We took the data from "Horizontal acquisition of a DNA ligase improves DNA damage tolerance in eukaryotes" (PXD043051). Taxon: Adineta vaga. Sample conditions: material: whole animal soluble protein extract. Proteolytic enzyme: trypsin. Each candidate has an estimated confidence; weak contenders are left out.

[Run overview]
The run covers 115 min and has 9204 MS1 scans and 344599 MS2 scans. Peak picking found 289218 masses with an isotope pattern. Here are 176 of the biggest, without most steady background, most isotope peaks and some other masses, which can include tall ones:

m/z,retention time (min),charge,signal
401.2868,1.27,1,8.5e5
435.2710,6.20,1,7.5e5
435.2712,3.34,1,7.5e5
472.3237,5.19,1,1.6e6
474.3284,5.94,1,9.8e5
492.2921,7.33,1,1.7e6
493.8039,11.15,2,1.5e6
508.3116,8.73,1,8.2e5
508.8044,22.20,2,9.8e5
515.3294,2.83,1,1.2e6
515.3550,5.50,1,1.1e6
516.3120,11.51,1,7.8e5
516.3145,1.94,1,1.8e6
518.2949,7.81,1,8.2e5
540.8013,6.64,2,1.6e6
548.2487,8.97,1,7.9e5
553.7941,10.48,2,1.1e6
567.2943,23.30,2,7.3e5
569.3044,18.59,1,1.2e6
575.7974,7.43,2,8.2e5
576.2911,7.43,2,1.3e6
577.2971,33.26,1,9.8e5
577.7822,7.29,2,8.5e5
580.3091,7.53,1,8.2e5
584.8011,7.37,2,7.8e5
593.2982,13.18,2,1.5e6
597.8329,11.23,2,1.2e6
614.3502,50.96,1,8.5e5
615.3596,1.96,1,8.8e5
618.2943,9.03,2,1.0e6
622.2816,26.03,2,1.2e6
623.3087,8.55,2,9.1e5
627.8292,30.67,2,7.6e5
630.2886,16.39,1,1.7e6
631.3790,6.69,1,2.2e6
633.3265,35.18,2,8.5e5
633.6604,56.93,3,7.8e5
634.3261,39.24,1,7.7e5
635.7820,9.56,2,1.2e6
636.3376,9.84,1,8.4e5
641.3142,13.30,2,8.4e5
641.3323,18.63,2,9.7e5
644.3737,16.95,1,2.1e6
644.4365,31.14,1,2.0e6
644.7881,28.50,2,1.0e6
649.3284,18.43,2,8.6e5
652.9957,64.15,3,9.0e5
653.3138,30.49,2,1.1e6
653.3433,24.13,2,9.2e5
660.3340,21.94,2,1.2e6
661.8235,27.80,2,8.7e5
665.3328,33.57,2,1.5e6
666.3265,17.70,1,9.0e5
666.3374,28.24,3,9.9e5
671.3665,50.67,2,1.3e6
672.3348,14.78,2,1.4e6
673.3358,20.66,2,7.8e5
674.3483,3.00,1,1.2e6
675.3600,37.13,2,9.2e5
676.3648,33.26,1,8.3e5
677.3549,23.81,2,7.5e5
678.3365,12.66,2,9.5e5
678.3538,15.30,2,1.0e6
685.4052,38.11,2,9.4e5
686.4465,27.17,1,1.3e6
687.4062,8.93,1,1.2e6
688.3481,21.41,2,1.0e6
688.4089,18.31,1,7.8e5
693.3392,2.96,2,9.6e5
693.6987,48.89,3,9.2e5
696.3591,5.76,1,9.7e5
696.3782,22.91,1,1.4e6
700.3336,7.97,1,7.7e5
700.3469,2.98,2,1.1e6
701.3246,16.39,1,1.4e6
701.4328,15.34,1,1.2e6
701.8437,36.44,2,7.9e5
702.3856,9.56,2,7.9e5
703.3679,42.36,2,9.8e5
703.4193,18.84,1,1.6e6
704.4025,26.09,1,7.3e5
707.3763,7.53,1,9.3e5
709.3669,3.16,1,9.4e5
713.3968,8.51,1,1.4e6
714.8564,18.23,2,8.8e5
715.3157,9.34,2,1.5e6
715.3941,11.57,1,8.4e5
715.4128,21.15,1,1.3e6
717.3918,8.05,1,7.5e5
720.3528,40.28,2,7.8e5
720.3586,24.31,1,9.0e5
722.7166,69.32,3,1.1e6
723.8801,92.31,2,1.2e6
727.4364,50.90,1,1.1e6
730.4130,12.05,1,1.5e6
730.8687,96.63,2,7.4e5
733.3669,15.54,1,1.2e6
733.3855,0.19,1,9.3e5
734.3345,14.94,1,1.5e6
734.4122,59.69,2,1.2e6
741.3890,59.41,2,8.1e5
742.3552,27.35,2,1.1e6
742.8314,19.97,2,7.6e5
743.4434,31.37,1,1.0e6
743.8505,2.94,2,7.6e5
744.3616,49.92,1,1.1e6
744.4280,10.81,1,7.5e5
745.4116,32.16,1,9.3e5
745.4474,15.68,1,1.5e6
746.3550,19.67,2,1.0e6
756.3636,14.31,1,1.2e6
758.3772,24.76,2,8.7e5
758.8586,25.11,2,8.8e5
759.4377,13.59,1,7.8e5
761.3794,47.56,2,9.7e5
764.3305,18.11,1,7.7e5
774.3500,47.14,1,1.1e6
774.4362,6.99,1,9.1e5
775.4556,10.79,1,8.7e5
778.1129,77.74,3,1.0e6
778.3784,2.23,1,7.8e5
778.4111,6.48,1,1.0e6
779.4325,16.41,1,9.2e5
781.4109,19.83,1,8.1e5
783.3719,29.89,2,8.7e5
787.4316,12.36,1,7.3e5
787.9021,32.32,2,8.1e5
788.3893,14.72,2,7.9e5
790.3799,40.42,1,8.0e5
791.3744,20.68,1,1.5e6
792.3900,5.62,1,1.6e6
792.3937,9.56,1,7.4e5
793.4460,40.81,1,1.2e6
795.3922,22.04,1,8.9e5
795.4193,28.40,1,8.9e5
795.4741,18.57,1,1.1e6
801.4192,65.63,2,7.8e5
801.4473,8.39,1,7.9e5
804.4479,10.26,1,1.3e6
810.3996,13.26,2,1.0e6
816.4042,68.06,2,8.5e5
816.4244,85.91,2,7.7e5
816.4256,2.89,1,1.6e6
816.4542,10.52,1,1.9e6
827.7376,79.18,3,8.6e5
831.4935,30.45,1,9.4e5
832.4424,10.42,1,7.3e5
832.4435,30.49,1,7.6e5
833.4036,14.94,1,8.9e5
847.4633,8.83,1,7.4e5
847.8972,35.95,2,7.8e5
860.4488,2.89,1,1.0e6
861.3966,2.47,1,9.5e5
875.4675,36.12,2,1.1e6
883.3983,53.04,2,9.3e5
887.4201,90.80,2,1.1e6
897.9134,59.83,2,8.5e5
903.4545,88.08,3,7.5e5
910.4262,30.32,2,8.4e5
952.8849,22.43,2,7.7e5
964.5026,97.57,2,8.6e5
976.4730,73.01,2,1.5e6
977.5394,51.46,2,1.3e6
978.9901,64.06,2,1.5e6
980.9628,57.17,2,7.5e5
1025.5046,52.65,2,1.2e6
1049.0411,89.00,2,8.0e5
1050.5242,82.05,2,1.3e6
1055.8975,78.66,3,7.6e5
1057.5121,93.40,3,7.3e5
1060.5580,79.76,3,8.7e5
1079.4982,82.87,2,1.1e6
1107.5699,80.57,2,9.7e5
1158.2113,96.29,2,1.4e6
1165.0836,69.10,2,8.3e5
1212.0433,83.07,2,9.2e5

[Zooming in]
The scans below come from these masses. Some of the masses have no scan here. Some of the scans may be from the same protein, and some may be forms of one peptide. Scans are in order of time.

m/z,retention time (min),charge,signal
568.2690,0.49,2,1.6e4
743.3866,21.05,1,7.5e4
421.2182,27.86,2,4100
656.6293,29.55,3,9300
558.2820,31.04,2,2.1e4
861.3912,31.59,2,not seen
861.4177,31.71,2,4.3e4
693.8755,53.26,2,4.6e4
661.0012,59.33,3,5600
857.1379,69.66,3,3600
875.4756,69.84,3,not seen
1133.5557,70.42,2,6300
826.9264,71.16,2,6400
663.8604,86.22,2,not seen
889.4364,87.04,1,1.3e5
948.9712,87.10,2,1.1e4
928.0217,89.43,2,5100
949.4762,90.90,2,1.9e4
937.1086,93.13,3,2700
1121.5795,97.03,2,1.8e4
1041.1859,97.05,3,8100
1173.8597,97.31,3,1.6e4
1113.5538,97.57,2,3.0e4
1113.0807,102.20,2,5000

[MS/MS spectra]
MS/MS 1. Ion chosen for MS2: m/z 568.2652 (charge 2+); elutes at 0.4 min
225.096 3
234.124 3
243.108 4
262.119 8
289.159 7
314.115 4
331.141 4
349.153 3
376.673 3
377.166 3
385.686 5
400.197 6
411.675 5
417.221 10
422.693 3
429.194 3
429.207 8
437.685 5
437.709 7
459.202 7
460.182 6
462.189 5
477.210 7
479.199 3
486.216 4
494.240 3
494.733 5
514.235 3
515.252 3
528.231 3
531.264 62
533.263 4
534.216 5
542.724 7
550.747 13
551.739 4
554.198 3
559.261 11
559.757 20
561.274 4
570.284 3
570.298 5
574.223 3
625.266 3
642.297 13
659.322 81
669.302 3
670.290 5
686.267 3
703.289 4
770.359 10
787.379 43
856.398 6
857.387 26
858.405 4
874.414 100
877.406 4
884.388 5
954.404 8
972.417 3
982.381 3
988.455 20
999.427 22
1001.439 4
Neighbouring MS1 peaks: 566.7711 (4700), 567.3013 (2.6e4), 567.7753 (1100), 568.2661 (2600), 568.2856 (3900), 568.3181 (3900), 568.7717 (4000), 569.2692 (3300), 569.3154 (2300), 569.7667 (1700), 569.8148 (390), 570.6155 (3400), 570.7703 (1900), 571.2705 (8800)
Peaks accounted for: y2 +NR 289.159, y3 +Q 417.221, y4 +N 531.264, y5 +Q 659.322, y6 +Q 787.379, y7 +S 874.414, y7(2+) 437.709, y8 +N 988.455, y8(2+) 494.733, b2 +FN 262.119, b3 +S 349.153, b4 +Q 477.210, y3-17 400.197, y4-17 514.235, y5-17 642.297, y6-17 770.359, y7-18 856.398, y7-17 857.387, y7-17(2+) 429.194, y8-17(2+) 486.216, b3-18 331.141, b4-18 459.202, b4-17 460.182, a2 234.124, parent-18(2+) 559.261, parent-17(2+) 559.757, int QN 243.108
ID: FNSQQNQNR (high)
Protein: Eukaryotic translation initiation factor 3 subunit D (EDS130_LOCUS15682, A0A813TGV4, Adineta ricciae)

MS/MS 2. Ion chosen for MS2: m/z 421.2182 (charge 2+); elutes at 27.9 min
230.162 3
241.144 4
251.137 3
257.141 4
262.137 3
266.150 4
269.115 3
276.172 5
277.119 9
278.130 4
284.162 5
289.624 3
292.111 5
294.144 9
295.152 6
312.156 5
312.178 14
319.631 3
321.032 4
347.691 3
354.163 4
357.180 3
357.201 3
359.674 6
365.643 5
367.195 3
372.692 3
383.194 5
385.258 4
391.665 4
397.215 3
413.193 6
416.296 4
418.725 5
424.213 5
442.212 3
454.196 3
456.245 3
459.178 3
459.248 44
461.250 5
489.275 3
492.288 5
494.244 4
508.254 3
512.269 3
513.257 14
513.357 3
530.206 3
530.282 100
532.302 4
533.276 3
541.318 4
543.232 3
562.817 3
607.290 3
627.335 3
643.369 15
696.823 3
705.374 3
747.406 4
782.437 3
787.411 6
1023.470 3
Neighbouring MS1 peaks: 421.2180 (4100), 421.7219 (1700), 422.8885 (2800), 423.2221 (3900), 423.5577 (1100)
Peaks accounted for: y2 +HR 312.178, y3 +F 459.248, y4 +A 530.282, y5 +L 643.369, b3 +[Gln->pyro-Glu]-QSL 312.156, b4 +A 383.194, y2-17 295.152, y4-17 513.257, b3-18 294.144, a3 284.162
ID: [Gln->pyro-Glu]-QSLAFHR (fairly high)
Protein: 6-phosphofructo-2-kinase domain-containing protein (IZO911_LOCUS10680, A0A813XT74, Adineta steineri)

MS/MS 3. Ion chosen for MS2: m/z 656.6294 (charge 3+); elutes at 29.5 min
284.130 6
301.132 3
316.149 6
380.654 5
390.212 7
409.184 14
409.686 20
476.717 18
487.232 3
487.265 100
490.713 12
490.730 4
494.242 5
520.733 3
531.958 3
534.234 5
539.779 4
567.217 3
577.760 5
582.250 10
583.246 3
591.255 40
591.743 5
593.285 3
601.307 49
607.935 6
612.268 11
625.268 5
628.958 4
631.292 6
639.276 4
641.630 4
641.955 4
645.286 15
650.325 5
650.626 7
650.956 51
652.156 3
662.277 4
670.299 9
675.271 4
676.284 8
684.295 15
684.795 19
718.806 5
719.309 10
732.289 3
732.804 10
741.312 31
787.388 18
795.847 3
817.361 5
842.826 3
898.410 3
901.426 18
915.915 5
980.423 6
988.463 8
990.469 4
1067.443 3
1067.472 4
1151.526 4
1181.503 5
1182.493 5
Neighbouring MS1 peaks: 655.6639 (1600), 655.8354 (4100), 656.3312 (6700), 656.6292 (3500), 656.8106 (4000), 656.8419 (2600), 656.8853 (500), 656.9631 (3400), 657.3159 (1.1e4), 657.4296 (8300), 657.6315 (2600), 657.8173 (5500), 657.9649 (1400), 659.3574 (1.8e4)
Peaks accounted for: y4 390.212, y5 +P 487.265, y6 +N 601.307, y7 +W 787.388, y8 +N 901.426, b4 494.242, b8(2+) 534.234, b9 +N 1181.503, b9(2+) 591.255, b10(2+) +W 684.295, b11(2+) +N 741.312, b9-18(2+) 582.250, b11-17(2+) 732.804, parent-18(3+) 650.626, parent-17(3+) 650.956, int NW 301.132, b10(2+) M+1 684.795
ID: LQDHTDYH[Carbamidomethyl]NWNPSAGR (very low) / LQDHTD[Carbamidomethyl]YHNWNPSAGR (very low)
The doubt is over which residue is modified.
Protein: WD repeat-containing protein 47 (EDS130_LOCUS20962, A0A814QJG5, Adineta ricciae), if the peptide is right

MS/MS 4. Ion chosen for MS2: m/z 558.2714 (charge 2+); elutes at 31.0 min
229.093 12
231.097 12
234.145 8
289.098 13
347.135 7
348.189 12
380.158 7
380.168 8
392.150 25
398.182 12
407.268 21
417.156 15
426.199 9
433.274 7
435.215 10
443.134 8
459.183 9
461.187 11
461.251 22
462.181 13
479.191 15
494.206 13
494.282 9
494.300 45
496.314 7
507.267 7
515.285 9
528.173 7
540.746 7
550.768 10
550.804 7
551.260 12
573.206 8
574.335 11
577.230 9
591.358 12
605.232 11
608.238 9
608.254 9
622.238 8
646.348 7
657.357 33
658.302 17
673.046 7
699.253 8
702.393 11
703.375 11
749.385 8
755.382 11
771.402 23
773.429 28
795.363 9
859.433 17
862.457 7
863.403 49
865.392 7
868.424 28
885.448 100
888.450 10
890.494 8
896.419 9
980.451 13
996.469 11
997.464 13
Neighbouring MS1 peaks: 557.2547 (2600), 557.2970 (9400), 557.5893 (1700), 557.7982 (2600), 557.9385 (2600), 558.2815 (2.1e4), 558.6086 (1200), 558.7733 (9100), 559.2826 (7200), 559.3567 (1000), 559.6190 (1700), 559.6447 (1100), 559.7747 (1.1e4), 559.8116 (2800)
Peaks accounted for: y3 +FIK 407.268, y4 +S 494.300, y5 +Y 657.357, y6 +N 771.402, y7 +N 885.448, b2 +TE 231.097, b4 +NN 459.183, b5 +Y 622.238, y7-17 868.424, y8-18 996.469, y8-17 997.464, b5-17 605.232, int SFI 348.189, int NNYS 479.191
ID: TENNYSFIK (high)
Protein: 6-phosphofructo-2-kinase domain-containing protein (IZO911_LOCUS10680, A0A813XT74, Adineta steineri)

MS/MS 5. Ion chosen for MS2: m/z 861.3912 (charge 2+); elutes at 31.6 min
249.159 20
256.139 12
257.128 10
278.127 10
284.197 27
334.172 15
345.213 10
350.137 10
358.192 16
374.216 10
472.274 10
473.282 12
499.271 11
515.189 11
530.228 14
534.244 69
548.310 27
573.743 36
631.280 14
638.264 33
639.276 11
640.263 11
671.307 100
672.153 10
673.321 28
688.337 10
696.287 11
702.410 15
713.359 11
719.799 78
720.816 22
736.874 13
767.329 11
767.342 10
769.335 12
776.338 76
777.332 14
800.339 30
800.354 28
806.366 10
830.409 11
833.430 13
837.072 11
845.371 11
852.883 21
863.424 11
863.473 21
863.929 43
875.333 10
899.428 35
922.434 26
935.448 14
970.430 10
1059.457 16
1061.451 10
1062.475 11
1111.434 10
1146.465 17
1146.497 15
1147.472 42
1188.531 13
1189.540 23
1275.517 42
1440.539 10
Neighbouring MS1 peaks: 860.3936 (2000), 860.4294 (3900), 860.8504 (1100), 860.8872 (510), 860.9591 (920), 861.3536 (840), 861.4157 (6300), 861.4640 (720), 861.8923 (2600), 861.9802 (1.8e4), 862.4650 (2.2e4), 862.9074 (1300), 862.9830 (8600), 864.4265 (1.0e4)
Peaks accounted for: y3 +QAR 374.216, y4 +C[Carbamidomethyl] 534.244, y5 +H 671.307, y6 +E 800.354, y7 +V 899.428, y8 +C[Carbamidomethyl] 1059.457, y8(2+) 530.228, y9 +S 1146.465, y9(2+) 573.743, y10 +E 1275.517, y10(2+) 638.264, y11(2+) +Y 719.799, y12(2+) +L 776.338, b3 +GLL 284.197, b8 922.434, b10 +EH 1188.531, y12-18(2+) 767.329, parent-17(2+) 852.883
ID: GLLYESC[Carbamidomethyl]VEHC[Carbamidomethyl]QAR (high)
Protein: WD repeat-containing protein 47 (EDS130_LOCUS20962, A0A814QJG5, Adineta ricciae)

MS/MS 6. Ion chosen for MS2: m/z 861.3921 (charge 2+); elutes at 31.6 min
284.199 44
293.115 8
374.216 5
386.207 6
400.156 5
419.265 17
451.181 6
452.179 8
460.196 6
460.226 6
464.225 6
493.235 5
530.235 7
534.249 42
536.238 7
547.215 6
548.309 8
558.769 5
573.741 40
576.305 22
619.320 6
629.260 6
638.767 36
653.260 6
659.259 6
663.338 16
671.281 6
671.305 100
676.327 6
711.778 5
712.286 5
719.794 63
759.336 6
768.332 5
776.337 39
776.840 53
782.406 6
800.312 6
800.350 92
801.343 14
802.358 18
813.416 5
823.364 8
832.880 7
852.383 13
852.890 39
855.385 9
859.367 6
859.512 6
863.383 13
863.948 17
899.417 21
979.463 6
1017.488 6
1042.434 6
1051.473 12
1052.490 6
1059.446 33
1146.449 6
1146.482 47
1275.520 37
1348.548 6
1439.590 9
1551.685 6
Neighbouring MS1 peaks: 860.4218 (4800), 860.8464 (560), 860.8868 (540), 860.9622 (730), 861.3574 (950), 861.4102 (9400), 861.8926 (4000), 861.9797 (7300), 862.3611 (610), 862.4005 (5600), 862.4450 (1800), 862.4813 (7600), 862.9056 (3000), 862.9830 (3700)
Same precursor as scan 5 and at about the same time. Recurring here: that scan's y7, y8, y8(2+), y9, y9(2+), y10, y11(2+) and y12(2+).
Peaks accounted for: y3 +QAR 374.216, y4 +C[Carbamidomethyl] 534.249, y5 +H 671.305, y6 +E 800.350, y7 +V 899.417, y8 +C[Carbamidomethyl] 1059.446, y8(2+) 530.235, y9 +S 1146.482, y9(2+) 573.741, y10 +E 1275.520, y11(2+) +Y 719.794, y12 +L 1551.685, y12(2+) 776.337, y13(2+) +L 832.880, b3 +GLL 284.199, b5 +YE 576.305, b6 +S 663.338, b7 +C[Carbamidomethyl] 823.364, b9 +VE 1051.473, b11 +HC[Carbamidomethyl] 1348.548, y8-17 1042.434, y10-18(2+) 629.260, a5 548.309, parent-18(2+) 852.383, parent-17(2+) 852.890, int YE 293.115, y12(2+) M+1 776.840
ID: GLLYESC[Carbamidomethyl]VEHC[Carbamidomethyl]QAR (high)
Protein: WD repeat-containing protein 47 (EDS130_LOCUS20962, A0A814QJG5, Adineta ricciae)

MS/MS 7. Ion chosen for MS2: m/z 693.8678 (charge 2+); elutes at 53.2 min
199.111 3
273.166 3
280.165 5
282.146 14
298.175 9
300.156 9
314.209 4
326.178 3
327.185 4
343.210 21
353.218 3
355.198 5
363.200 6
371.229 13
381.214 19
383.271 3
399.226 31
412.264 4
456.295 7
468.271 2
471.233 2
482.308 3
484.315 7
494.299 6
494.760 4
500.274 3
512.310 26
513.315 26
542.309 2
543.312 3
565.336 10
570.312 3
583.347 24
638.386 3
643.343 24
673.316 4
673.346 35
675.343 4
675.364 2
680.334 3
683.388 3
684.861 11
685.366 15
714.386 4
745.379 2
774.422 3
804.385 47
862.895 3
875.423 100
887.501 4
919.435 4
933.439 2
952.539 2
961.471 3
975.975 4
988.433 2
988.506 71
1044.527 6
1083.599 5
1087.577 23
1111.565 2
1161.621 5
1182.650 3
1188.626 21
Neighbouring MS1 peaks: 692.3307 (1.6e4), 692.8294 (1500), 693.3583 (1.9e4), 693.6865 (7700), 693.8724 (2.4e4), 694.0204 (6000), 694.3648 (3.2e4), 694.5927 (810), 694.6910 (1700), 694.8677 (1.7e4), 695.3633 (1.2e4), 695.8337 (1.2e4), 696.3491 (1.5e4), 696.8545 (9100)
Peaks accounted for: y3 +PAR 343.210, y4 +L 456.295, y5 +G 513.315, y6 +C[Carbamidomethyl] 673.346, y7 +M 804.385, y8 +A 875.423, y9 +I 988.506, y9(2+) 494.760, y10 +V 1087.577, y11 +T 1188.626, y12(2+) +P 643.343, b2 +TP 199.111, b3 +T 300.156, b4 +V 399.226, b5 +I 512.310, b6 +A 583.347, b7 +M 714.386, b10 +C[Carbamidomethyl]GL 1044.527, y3-17 326.178, b3-18 282.146, b4-18 381.214, b5-18 494.299, b6-18 565.336, a4 371.229, a5 484.315, parent-18(2+) 684.861, int PTV-18 280.165, int PTV 298.175, int TVI 314.209, parent-18(2+) M+1 685.366
ID: TPTVIAMC[Carbamidomethyl]GLPAR (high)
Protein: 6-phosphofructo-2-kinase domain-containing protein (IZO911_LOCUS10680, A0A813XT74, Adineta steineri)

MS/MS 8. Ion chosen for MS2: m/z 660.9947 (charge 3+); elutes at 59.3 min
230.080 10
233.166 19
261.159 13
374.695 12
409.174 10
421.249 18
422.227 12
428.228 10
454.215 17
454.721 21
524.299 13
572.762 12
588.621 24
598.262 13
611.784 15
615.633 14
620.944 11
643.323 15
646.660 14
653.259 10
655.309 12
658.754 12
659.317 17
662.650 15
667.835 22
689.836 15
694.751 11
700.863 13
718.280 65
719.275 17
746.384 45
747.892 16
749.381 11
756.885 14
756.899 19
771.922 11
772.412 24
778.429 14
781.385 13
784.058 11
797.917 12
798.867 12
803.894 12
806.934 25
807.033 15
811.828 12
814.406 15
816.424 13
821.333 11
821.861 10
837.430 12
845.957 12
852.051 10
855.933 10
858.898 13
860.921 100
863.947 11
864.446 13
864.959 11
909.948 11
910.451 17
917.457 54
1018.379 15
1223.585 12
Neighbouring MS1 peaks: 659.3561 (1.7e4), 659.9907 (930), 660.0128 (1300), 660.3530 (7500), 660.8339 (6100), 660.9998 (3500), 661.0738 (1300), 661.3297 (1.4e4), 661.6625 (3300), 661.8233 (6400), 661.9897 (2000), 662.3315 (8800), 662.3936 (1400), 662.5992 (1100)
Peaks accounted for: y7(2+) 454.215, y10(2+) +PFA 611.784, y11(2+) +R 689.836, y12(2+) +L 746.384, y13(2+) +D 803.894, y14(2+) +N 860.921, y15(2+) +L 917.457, b2 +FL 261.159, a2 233.166
ID: FLNDLRPFAPNEQEYK (fairly high)
Protein: WD repeat-containing protein 47 (EDS130_LOCUS20962, A0A814QJG5, Adineta ricciae)

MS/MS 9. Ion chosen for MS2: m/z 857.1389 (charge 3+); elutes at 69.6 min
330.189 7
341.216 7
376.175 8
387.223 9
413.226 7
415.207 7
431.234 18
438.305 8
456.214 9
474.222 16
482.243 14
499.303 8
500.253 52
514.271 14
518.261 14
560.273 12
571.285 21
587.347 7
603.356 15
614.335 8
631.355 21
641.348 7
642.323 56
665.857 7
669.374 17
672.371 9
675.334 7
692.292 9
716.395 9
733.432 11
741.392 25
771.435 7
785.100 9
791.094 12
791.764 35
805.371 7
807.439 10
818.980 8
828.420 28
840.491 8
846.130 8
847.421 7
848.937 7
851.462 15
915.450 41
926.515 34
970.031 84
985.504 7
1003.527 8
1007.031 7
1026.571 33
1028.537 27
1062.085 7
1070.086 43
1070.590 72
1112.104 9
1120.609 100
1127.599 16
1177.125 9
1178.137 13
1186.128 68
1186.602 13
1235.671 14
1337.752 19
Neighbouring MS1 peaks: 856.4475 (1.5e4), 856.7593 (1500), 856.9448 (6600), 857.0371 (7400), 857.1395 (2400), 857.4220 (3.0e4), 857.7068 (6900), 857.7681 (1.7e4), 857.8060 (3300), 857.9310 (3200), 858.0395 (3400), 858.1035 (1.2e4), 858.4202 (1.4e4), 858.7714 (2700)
Peaks accounted for: y4 456.214, b3 +VVM 330.189, b4 +T 431.234, b5 +S 518.261, b6 +L 631.355, b10 1003.527, b4-18 413.226, b5-18 500.253, b10-18 985.504, b18-18(2+) 926.515, a6 603.356
ID: VVMTSLSGDLTKPLILSNVAAHGDK with an M+3 precursor (low)
Protein: WD repeat-containing protein 47 (EDS130_LOCUS20962, A0A814QJG5, Adineta ricciae), if the peptide is right

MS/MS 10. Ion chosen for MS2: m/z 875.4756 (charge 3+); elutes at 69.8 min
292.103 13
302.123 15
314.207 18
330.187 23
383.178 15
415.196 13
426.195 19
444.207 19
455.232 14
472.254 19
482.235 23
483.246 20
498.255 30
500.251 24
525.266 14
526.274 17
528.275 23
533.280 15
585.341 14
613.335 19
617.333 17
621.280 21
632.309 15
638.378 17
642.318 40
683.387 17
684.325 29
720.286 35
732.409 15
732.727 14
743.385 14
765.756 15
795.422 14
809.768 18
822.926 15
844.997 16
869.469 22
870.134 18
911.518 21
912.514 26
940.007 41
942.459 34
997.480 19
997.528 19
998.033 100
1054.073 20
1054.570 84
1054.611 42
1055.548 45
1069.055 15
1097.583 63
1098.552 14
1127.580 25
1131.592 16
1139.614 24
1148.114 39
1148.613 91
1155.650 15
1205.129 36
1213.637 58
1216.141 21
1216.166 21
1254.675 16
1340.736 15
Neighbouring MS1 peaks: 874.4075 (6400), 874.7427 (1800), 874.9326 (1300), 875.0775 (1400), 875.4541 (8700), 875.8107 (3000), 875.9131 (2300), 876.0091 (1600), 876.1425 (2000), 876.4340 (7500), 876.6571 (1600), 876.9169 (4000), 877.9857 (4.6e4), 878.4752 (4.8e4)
Peaks accounted for: y4 500.251, y6 +AA 642.318, y9 +SNV 942.459, y10 +L 1055.548, y10(2+) 528.275, y17(2+) 911.518, y18(2+) +G 940.007, y19(2+) +N[Deamidated] 997.528, y20(2+) +L 1054.073, y21(2+) +S 1097.583, y22(2+) +T 1148.114, y23(2+) +M 1213.637, b3 +VVM 330.187, b22(2+) 1131.592, y4-18 482.235, y16-18(2+) 844.997, y22-17(2+) 1139.614, y23-17(2+) 1205.129, y24-17(2+) 1254.675, b6-18 613.335, b21-17(2+) 1054.570, parent-18(3+) 869.469, y22(2+) M+1 1148.613
ID: VVMTSLN[Deamidated]GDLTKPLVLSNVAAHTDK (high)
Protein: a variant or close relative of WD repeat-containing protein 47 (EDS130_LOCUS20962, A0A814QJG5, Adineta ricciae)

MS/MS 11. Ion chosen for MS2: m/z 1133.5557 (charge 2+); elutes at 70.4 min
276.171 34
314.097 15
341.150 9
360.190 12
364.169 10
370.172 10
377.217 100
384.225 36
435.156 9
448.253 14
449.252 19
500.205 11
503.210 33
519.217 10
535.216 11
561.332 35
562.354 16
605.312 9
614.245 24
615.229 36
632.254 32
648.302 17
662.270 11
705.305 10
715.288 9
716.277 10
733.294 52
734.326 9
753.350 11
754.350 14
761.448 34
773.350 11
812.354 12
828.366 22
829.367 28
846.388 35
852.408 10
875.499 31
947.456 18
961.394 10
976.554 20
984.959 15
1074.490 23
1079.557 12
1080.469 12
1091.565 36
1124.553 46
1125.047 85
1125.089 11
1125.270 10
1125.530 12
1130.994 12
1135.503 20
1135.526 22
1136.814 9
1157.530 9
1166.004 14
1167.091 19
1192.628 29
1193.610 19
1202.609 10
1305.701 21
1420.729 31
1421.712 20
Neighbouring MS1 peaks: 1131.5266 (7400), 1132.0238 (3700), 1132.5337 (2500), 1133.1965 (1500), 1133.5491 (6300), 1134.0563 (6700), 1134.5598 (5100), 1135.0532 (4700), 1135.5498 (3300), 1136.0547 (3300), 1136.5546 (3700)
Peaks accounted for: y3 +STR[Methyl] 377.217, y4 +A 448.253, y5 +L 561.332, y7 +SL 761.448, y8 +N 875.499, y9 +T 976.554, y10 +D 1091.565, y11 +T 1192.628, y12 +L 1305.701, y13 +D 1420.729, b5 503.210, b6 +E 632.254, b7 +T 733.294, b8 +I 846.388, b9 +D 961.394, b10 +L 1074.490, y3-17 360.190, b4-18 370.172, b6-18 614.245, b6-17 615.229, b7-18 715.288, b7-17 716.277, b8-18 828.366, b8-17 829.367, b11-18 1157.530, a7 705.305, parent-18(2+) 1124.553, parent-17(2+) 1125.047
ID: ATNTDETIDLTDTNSLLASTR[Methyl] (medium)
Protein: WD repeat-containing protein 47 (EDS130_LOCUS20962, A0A814QJG5, Adineta ricciae), if the peptide is right

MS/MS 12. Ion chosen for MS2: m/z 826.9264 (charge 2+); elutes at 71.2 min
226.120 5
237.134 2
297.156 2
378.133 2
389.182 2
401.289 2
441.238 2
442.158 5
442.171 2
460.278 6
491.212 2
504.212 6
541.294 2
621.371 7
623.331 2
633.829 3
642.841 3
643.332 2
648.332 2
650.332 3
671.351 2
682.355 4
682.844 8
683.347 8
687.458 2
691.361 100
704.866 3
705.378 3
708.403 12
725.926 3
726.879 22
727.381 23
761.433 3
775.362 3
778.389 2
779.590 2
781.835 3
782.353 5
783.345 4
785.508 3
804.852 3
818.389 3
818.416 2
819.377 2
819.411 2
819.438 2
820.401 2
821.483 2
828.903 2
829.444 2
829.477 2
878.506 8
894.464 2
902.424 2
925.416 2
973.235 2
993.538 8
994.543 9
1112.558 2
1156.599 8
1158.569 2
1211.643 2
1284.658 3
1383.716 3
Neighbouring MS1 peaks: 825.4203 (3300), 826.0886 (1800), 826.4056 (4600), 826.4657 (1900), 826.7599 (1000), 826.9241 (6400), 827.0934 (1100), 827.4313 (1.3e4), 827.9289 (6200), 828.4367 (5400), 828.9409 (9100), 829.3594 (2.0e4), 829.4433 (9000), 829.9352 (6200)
Peaks accounted for: y3 +LIR 401.289, y5 +YG 621.371, y6 +S 708.403, y7 +L 821.483, y8 +G 878.506, y9 +D 993.538, y10 +Y 1156.599, y11 +Q 1284.658, y11(2+) 642.841, y12(2+) +P 691.361, y13(2+) +A 726.879, b7 775.362, y11-18(2+) 633.829, y12-18(2+) 682.355, y12-17(2+) 682.844, parent-17(2+) 818.416, int PQ 226.120, int APQ 297.156, int PQY 389.182, int PQYD 504.212, y12-17(2+) M+1 683.347, y13(2+) M+1 727.381, y9 M+1 994.543
ID: SLAPQYDGLSYGLIR (low) / SLAPQYDGLSYGLLR (low)
I/L variants: identical fragment masses.
Protein: WD repeat-containing protein 47 (EDS130_LOCUS20962, A0A814QJG5, Adineta ricciae)

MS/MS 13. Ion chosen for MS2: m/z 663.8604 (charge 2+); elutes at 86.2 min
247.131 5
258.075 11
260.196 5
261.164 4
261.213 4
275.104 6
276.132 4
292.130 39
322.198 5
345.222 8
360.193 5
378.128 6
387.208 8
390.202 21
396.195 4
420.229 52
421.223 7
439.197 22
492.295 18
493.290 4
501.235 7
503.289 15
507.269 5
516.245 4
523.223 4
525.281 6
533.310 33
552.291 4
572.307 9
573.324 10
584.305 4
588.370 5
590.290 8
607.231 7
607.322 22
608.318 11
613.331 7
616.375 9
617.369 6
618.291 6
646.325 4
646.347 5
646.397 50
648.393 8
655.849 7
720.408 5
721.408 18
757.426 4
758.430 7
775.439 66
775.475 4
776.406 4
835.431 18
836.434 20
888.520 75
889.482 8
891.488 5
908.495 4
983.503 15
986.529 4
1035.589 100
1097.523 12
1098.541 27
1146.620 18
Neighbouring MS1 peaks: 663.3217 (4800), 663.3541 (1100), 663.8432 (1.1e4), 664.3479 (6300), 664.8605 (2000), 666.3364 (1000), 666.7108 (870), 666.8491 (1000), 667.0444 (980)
Peaks accounted for: y2 +LK 260.196, y3 +C[Carbamidomethyl] 420.229, y4 +L 533.310, y5 +L 646.397, y6 +E 775.439, y7 +L 888.520, y8 +F 1035.589, b2 +YQ 292.130, b3 +F 439.197, b4 +L 552.291, y6-18 757.426, y9-17 1146.620, y9-18(2+) 573.324, b2-17 275.104, b6-18 776.406, b7-18 889.482, int QF 276.132, int LLC[Carbamidomethyl] 387.208, int FLE 390.202, int FLEL 503.289, int ELLC[Carbamidomethyl] 516.245
ID: YQFLELLC[Carbamidomethyl]LK (high)
Protein: WD repeat-containing protein 47 (EDS130_LOCUS20962, A0A814QJG5, Adineta ricciae)
Further peaks fit a co-eluting peptide: DLDFDIDFVAR, 2+, precursor 663.32. Ions: y3 345.222, y4 492.295, y5 607.322, y6 720.408, y7 835.431, y9 1097.523

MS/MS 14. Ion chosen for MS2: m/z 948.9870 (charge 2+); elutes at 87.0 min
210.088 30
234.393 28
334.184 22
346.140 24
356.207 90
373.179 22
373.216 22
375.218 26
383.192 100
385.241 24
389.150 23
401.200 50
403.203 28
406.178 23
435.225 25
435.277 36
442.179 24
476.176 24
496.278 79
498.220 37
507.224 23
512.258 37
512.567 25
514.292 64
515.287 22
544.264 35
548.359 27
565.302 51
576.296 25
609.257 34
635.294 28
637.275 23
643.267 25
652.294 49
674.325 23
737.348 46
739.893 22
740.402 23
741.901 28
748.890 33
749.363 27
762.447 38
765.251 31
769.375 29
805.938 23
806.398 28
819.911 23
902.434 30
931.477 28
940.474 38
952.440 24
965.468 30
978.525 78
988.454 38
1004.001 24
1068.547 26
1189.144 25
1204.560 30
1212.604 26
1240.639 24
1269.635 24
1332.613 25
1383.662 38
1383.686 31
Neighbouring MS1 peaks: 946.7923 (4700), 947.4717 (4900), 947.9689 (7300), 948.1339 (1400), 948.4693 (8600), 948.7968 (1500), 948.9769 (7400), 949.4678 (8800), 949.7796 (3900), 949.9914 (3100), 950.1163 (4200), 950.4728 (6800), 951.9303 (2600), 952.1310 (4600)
Peaks accounted for: y3 +FLR 435.277, y4 +L 548.359, y6 +DV 762.447, y8 +SE 978.525, y10 +SF 1212.604, y11 +G 1269.635, y12 +N 1383.686, y13(2+) +I 748.890, b4 401.200, b5 +I 514.292, y13-18(2+) 739.893, b4-18 383.192, b5-18 496.278, b9-17 902.434, b10-18 988.454, b13-17 1332.613, parent-17(2+) 940.474, int TGII 385.241
ID: ETGIINGSFSEDVLFLR (high)
Protein: a variant or close relative of WD repeat-containing protein 47 (EDS130_LOCUS20962, A0A814QJG5, Adineta ricciae)

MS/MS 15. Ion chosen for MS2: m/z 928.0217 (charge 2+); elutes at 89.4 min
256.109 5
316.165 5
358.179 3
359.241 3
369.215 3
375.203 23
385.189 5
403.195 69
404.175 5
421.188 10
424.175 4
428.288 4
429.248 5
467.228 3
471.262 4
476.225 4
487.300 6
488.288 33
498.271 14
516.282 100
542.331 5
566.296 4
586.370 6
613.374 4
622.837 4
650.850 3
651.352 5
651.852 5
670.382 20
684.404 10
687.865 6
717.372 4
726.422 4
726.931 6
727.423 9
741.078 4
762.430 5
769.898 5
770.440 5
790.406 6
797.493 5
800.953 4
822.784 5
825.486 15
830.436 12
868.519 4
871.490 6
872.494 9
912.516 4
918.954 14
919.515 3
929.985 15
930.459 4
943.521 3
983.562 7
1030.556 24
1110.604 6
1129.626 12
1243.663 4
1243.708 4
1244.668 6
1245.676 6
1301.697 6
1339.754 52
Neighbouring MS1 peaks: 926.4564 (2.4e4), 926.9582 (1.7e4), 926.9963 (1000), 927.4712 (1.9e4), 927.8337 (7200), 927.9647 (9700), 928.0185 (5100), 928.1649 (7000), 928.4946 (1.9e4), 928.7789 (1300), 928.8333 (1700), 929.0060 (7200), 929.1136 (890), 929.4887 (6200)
Peaks accounted for: y3 +AIR 359.241, y4 +Q 487.300, y5 +V 586.370, y7 +ED 830.436, y8 +I 943.521, y9 +S 1030.556, y10 +V 1129.626, y12 +PL 1339.754, y12(2+) 670.382, y13(2+) +I 726.931, b4 403.195, b5 +I 516.282, b7 +PL 726.422, b8 +V 825.486, b9 +S 912.516, b4-18 385.189, b5-18 498.271, a4 375.203, a5 488.288, a8 797.493, parent-17(2+) 919.515, int PAF 316.165
ID: SPAFIPLVSIEDVQAIR (high)
Protein: a variant or close relative of WD repeat-containing protein 47 (EDS130_LOCUS20962, A0A814QJG5, Adineta ricciae)
Further peaks fit a co-eluting peptide: WSFMGPFQTIDLNAPK, 2+, precursor 926.46. Ions: b3 421.188, y4 429.248, y5 542.331, y7 770.440, y8 871.490, y11 1243.663

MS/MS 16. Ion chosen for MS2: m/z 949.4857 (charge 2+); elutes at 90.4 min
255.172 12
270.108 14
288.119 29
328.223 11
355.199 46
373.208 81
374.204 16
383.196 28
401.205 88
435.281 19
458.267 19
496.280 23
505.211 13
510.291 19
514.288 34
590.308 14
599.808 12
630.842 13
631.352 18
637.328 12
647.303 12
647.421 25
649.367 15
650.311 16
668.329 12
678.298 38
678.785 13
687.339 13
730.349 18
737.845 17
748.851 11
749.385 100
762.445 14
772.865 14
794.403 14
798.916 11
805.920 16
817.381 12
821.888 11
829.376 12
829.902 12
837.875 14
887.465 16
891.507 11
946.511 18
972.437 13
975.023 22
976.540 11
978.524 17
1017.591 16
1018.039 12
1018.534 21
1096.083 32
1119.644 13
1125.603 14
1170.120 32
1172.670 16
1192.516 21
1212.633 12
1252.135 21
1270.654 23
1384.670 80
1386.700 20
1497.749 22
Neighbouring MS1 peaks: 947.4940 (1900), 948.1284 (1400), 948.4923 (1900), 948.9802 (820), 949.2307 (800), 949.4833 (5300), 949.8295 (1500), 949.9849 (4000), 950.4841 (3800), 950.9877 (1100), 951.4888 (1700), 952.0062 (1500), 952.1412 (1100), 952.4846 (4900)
Relative to scan 14, the neutral mass is about 1.00 Da heavier. Recurring here: that scan's b4, b5, y6 and y8. Shifted by that mass, divided by the ion's charge: scan 14's y12 to 1384.670, y13(2+) to 749.385.
Peaks accounted for: y5 647.421, y6 +D 762.445, y7 +E 891.507, y8 +S 978.524, y9 +F 1125.603, y10 +S 1212.633, y12 +N[Deamidated]G 1384.670, y13 +I 1497.749, y13(2+) 749.385, y14(2+) +I 805.920, b3 +ETG 288.119, b4 +I 401.205, b5 +I 514.288, b3-18 270.108, b4-18 383.196, b5-18 496.280, b7-18 668.329, a4 373.208
ID: ETGIIN[Deamidated]GSFSEDVLFLR (fairly high)
Protein: a variant or close relative of WD repeat-containing protein 47 (EDS130_LOCUS20962, A0A814QJG5, Adineta ricciae)

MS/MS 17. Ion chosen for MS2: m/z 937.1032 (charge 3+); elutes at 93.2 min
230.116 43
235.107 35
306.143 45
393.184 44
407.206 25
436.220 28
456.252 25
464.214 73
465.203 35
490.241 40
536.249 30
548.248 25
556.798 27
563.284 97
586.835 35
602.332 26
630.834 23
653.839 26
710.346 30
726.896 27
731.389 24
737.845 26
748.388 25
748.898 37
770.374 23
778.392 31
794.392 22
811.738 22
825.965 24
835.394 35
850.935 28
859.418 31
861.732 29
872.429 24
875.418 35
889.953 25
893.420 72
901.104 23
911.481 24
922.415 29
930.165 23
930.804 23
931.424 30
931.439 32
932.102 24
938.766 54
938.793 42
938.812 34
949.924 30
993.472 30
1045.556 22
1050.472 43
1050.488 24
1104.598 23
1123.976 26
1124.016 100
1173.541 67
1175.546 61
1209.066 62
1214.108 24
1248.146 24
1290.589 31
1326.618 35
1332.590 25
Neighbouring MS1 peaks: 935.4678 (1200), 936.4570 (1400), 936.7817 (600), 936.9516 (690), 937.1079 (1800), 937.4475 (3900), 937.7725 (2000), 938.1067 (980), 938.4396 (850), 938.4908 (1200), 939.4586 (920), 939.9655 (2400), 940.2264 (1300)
Peaks accounted for: no assignments
ID: none found

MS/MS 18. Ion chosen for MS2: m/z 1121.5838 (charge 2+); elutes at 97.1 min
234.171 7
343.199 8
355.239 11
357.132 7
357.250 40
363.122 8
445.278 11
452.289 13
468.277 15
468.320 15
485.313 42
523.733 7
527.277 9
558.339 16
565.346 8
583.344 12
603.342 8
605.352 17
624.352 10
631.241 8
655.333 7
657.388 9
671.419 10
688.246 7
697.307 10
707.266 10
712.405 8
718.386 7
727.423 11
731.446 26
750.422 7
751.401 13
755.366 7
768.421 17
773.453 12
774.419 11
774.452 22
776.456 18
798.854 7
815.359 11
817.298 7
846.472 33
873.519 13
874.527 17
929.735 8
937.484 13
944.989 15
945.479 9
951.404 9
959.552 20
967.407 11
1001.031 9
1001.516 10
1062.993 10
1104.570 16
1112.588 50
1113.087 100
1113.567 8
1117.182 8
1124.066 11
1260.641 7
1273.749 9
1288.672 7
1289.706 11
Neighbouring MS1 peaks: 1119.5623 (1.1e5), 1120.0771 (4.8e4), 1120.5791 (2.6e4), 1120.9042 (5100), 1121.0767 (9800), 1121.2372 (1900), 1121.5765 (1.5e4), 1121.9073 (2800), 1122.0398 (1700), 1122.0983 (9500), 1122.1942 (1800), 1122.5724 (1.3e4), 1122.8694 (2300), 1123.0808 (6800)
Peaks accounted for: y3 +PLK 357.250, y4 +Q 485.313, y6 +FV 731.446, y7 +D 846.472, y8 +I 959.552, y11 +DDV 1288.672, y17(2+) 1001.031, b3 +QLI 355.239, b4 +L 468.320, b5 +D 583.344, b7 +GQ 768.421, y4-17 468.277, b7-18 750.422, b7-17 751.401, b8-17 937.484, parent-18(2+) 1112.588, parent-17(2+) 1113.087
ID: QLILDGQWDDVIDFVQPLK (fairly high)
Protein: WD repeat-containing protein 47 (EDS130_LOCUS20962, A0A814QJG5, Adineta ricciae)

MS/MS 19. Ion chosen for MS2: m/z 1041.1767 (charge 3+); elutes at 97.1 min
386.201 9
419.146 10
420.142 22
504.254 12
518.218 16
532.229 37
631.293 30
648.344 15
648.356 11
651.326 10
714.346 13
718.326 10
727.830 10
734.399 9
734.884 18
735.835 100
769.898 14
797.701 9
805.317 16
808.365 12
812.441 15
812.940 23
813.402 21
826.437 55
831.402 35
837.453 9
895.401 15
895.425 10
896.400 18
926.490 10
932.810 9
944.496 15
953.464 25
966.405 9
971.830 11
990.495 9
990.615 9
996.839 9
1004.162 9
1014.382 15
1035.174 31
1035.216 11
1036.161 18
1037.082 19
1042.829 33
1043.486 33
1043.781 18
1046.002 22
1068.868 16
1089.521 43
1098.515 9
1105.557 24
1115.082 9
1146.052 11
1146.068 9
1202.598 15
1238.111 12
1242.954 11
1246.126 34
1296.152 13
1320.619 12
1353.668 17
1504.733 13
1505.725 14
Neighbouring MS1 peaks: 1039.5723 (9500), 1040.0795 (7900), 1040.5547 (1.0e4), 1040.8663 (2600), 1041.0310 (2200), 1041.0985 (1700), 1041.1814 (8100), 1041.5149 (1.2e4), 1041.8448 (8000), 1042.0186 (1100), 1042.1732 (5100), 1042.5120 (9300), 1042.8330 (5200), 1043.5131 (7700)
Peaks accounted for: y5 648.344, y6 +C[Carbamidomethyl] 808.365, y7 +S 895.401, y12(2+) 735.835, y17(2+) 1046.002, y18(2+) +S 1089.521, y19(2+) +L 1146.068, y20(2+) +L 1202.598, y21(2+) +S 1246.126, y26(2+) 1504.733, b5 532.229, b6 +V 631.293, b7 +S 718.326, b8 +L 831.402, b9 +L 944.496, b14(2+) 769.898, b15(2+) +L 826.437, y3-18 386.201, b8-18 813.402, b9-18 926.490, parent-18(3+) 1035.174
ID: LSDTDVSLLSWLHALPTETFSC[Carbamidomethyl]PFEQK (fairly high)
Protein: WD repeat-containing protein 47 (EDS130_LOCUS20962, A0A814QJG5, Adineta ricciae)

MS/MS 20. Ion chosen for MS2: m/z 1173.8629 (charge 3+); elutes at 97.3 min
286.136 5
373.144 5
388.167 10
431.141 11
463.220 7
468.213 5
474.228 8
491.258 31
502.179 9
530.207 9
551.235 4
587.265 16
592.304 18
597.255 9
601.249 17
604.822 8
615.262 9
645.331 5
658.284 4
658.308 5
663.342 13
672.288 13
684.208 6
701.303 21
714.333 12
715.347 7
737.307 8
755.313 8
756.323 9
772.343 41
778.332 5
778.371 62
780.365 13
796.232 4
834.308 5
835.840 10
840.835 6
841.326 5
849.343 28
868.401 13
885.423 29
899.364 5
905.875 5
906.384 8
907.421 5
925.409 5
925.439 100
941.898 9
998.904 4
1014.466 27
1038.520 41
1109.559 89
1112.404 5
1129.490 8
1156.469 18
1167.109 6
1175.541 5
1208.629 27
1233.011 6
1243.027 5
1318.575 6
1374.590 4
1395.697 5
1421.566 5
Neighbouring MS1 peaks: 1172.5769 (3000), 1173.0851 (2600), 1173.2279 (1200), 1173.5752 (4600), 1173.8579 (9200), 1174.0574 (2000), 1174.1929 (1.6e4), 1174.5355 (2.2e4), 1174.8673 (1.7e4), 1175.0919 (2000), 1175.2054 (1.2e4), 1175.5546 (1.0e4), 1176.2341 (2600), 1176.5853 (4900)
Peaks accounted for: y4 491.258, y5 +T 592.304, y6 +A 663.342, y7 +D 778.371, y8 +F 925.439, y8(2+) 463.220, y9 +I 1038.520, y10 +A 1109.559, y11 +V 1208.629, y11(2+) 604.822, b3 +NLC[Carbamidomethyl] 388.167, b5 +AQ 587.265, b6 +N 701.303, b7 +A 772.343, b8 +L 885.423, b9 +E 1014.466, b10 +D 1129.490, y4-17 474.228, y6-18 645.331, y8-18 907.421, b7-17 755.313, b8-17 868.401, int DEGE 431.141
ID: NLC[Carbamidomethyl]AQNALEDMC[Carbamidomethyl]NYLADEGEVAIFDATNTTR (high)
Protein: 6-phosphofructo-2-kinase domain-containing protein (IZO911_LOCUS10680, A0A813XT74, Adineta steineri)

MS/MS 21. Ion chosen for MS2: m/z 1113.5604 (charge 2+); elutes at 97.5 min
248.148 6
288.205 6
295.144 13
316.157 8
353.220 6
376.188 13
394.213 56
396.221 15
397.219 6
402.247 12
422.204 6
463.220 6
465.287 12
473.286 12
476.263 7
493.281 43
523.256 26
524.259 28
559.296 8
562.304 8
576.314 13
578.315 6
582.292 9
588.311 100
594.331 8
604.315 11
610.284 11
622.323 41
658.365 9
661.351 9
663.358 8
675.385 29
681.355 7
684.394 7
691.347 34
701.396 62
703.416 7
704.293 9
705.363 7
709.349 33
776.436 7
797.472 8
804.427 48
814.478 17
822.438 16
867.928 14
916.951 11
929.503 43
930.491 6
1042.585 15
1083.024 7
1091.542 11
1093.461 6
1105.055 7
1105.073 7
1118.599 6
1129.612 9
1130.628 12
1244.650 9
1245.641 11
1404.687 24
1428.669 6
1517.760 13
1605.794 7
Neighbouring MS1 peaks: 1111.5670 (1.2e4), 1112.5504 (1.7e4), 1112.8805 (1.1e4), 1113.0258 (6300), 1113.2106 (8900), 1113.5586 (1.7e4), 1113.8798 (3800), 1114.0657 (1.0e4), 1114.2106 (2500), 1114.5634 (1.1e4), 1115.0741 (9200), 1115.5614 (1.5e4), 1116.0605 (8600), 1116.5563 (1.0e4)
Peaks accounted for: no assignments
ID: not identified

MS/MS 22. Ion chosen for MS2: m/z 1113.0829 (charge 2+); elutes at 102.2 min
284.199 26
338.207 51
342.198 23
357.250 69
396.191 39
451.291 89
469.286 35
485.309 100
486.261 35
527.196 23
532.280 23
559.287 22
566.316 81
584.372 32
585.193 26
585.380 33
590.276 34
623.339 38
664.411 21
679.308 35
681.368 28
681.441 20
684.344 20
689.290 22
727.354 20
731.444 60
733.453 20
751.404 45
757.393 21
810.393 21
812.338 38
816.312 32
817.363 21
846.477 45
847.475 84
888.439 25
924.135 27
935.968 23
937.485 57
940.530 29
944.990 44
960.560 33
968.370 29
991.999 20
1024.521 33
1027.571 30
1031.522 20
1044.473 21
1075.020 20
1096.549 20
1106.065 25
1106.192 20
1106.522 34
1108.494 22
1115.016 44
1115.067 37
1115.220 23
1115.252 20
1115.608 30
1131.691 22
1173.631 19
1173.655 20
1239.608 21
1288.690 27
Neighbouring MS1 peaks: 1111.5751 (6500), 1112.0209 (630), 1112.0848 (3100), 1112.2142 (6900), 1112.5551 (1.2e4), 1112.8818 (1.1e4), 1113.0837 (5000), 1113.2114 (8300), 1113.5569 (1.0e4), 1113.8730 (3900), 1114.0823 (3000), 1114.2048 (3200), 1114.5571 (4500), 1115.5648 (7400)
Compared with scan 18, the neutral mass is about 17.00 Da lighter. Recurring here: scan 18's y3, y4, y6, y7 and y11. Shifted by that mass: scan 18's b7 to 751.404.
Peaks accounted for: y3 +PLK 357.250, y4 +Q 485.309, y5 +V 584.372, y6 +F 731.444, y7 +D 846.477, y10 +DVI 1173.655, y11 +D 1288.690, b3 +[Gln->pyro-Glu]-QLI 338.207, b4 +L 451.291, b5 +D 566.316, b6 +G 623.339, b7 +Q 751.404, b8 +W 937.485, y16-17(2+) 935.968, y17-18(2+) 991.999
ID: [Gln->pyro-Glu]-QLILDGQWDDVIDFVQPLK (high)
Protein: WD repeat-containing protein 47 (EDS130_LOCUS20962, A0A814QJG5, Adineta ricciae)

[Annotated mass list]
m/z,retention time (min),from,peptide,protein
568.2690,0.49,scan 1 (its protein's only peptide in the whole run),FNSQQNQNR,Eukaryotic translation initiation factor 3 subunit D (A0A813TGV4) (rests on one peptide)
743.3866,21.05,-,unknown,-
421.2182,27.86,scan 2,[Gln->pyro-Glu]-QSLAFHR,6-phosphofructo-2-kinase domain-containing protein (A0A813XT74)
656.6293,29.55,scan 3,LQDHTDYH[Carbamidomethyl]NWNPSAGR (only a guess),"WD repeat-containing protein 47 (A0A814QJG5), if the peptide is right"
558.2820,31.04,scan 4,TENNYSFIK,6-phosphofructo-2-kinase domain-containing protein (A0A813XT74)
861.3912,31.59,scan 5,GLLYESC[Carbamidomethyl]VEHC[Carbamidomethyl]QAR,WD repeat-containing protein 47 (A0A814QJG5)
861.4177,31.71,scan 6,GLLYESC[Carbamidomethyl]VEHC[Carbamidomethyl]QAR,WD repeat-containing protein 47 (A0A814QJG5)
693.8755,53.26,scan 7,TPTVIAMC[Carbamidomethyl]GLPAR,6-phosphofructo-2-kinase domain-containing protein (A0A813XT74)
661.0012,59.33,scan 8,FLNDLRPFAPNEQEYK,WD repeat-containing protein 47 (A0A814QJG5)
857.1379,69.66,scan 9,VVMTSLSGDLTKPLILSNVAAHGDK with an M+3 precursor (uncertain),"WD repeat-containing protein 47 (A0A814QJG5), if the peptide is right"
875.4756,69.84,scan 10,VVMTSLN[Deamidated]GDLTKPLVLSNVAAHTDK,a variant or close relative of WD repeat-containing protein 47 (A0A814QJG5)
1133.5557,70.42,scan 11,ATNTDETIDLTDTNSLLASTR[Methyl] (uncertain),"WD repeat-containing protein 47 (A0A814QJG5), if the peptide is right"
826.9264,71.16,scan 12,SLAPQYDGLSYGLIR (I or L uncertain),WD repeat-containing protein 47 (A0A814QJG5)
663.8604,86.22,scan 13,YQFLELLC[Carbamidomethyl]LK,WD repeat-containing protein 47 (A0A814QJG5)
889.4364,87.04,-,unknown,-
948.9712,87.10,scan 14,ETGIINGSFSEDVLFLR,a variant or close relative of WD repeat-containing protein 47 (A0A814QJG5)
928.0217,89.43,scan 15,SPAFIPLVSIEDVQAIR,a variant or close relative of WD repeat-containing protein 47 (A0A814QJG5)
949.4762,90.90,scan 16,ETGIIN[Deamidated]GSFSEDVLFLR,a variant or close relative of WD repeat-containing protein 47 (A0A814QJG5)
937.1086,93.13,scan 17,unknown,-
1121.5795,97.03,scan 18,QLILDGQWDDVIDFVQPLK,WD repeat-containing protein 47 (A0A814QJG5)
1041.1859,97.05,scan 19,LSDTDVSLLSWLHALPTETFSC[Carbamidomethyl]PFEQK,WD repeat-containing protein 47 (A0A814QJG5)
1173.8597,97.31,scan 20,NLC[Carbamidomethyl]AQNALEDMC[Carbamidomethyl]NYLADEGEVAIFDATNTTR,6-phosphofructo-2-kinase domain-containing protein (A0A813XT74)
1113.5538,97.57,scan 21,unknown,-
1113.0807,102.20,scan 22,[Gln->pyro-Glu]-QLILDGQWDDVIDFVQPLK,WD repeat-containing protein 47 (A0A814QJG5)

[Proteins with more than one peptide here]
- Scans 2, 4, 7 and 20: 4 peptides of 6-phosphofructo-2-kinase domain-containing protein (IZO911_LOCUS10680, A0A813XT74, Adineta steineri). These scans cover residues 48-54, 74-86, 140-170 and 245-253 of its 637 residues.
- Scans 5, 6, 8, 10, 12, 13, 14, 15, 16, 18, 19 and 22: 9 peptides of WD repeat-containing protein 47 (EDS130_LOCUS20962, A0A814QJG5, Adineta ricciae) or of its close relatives. Scans 3, 9 and 11 may belong here too.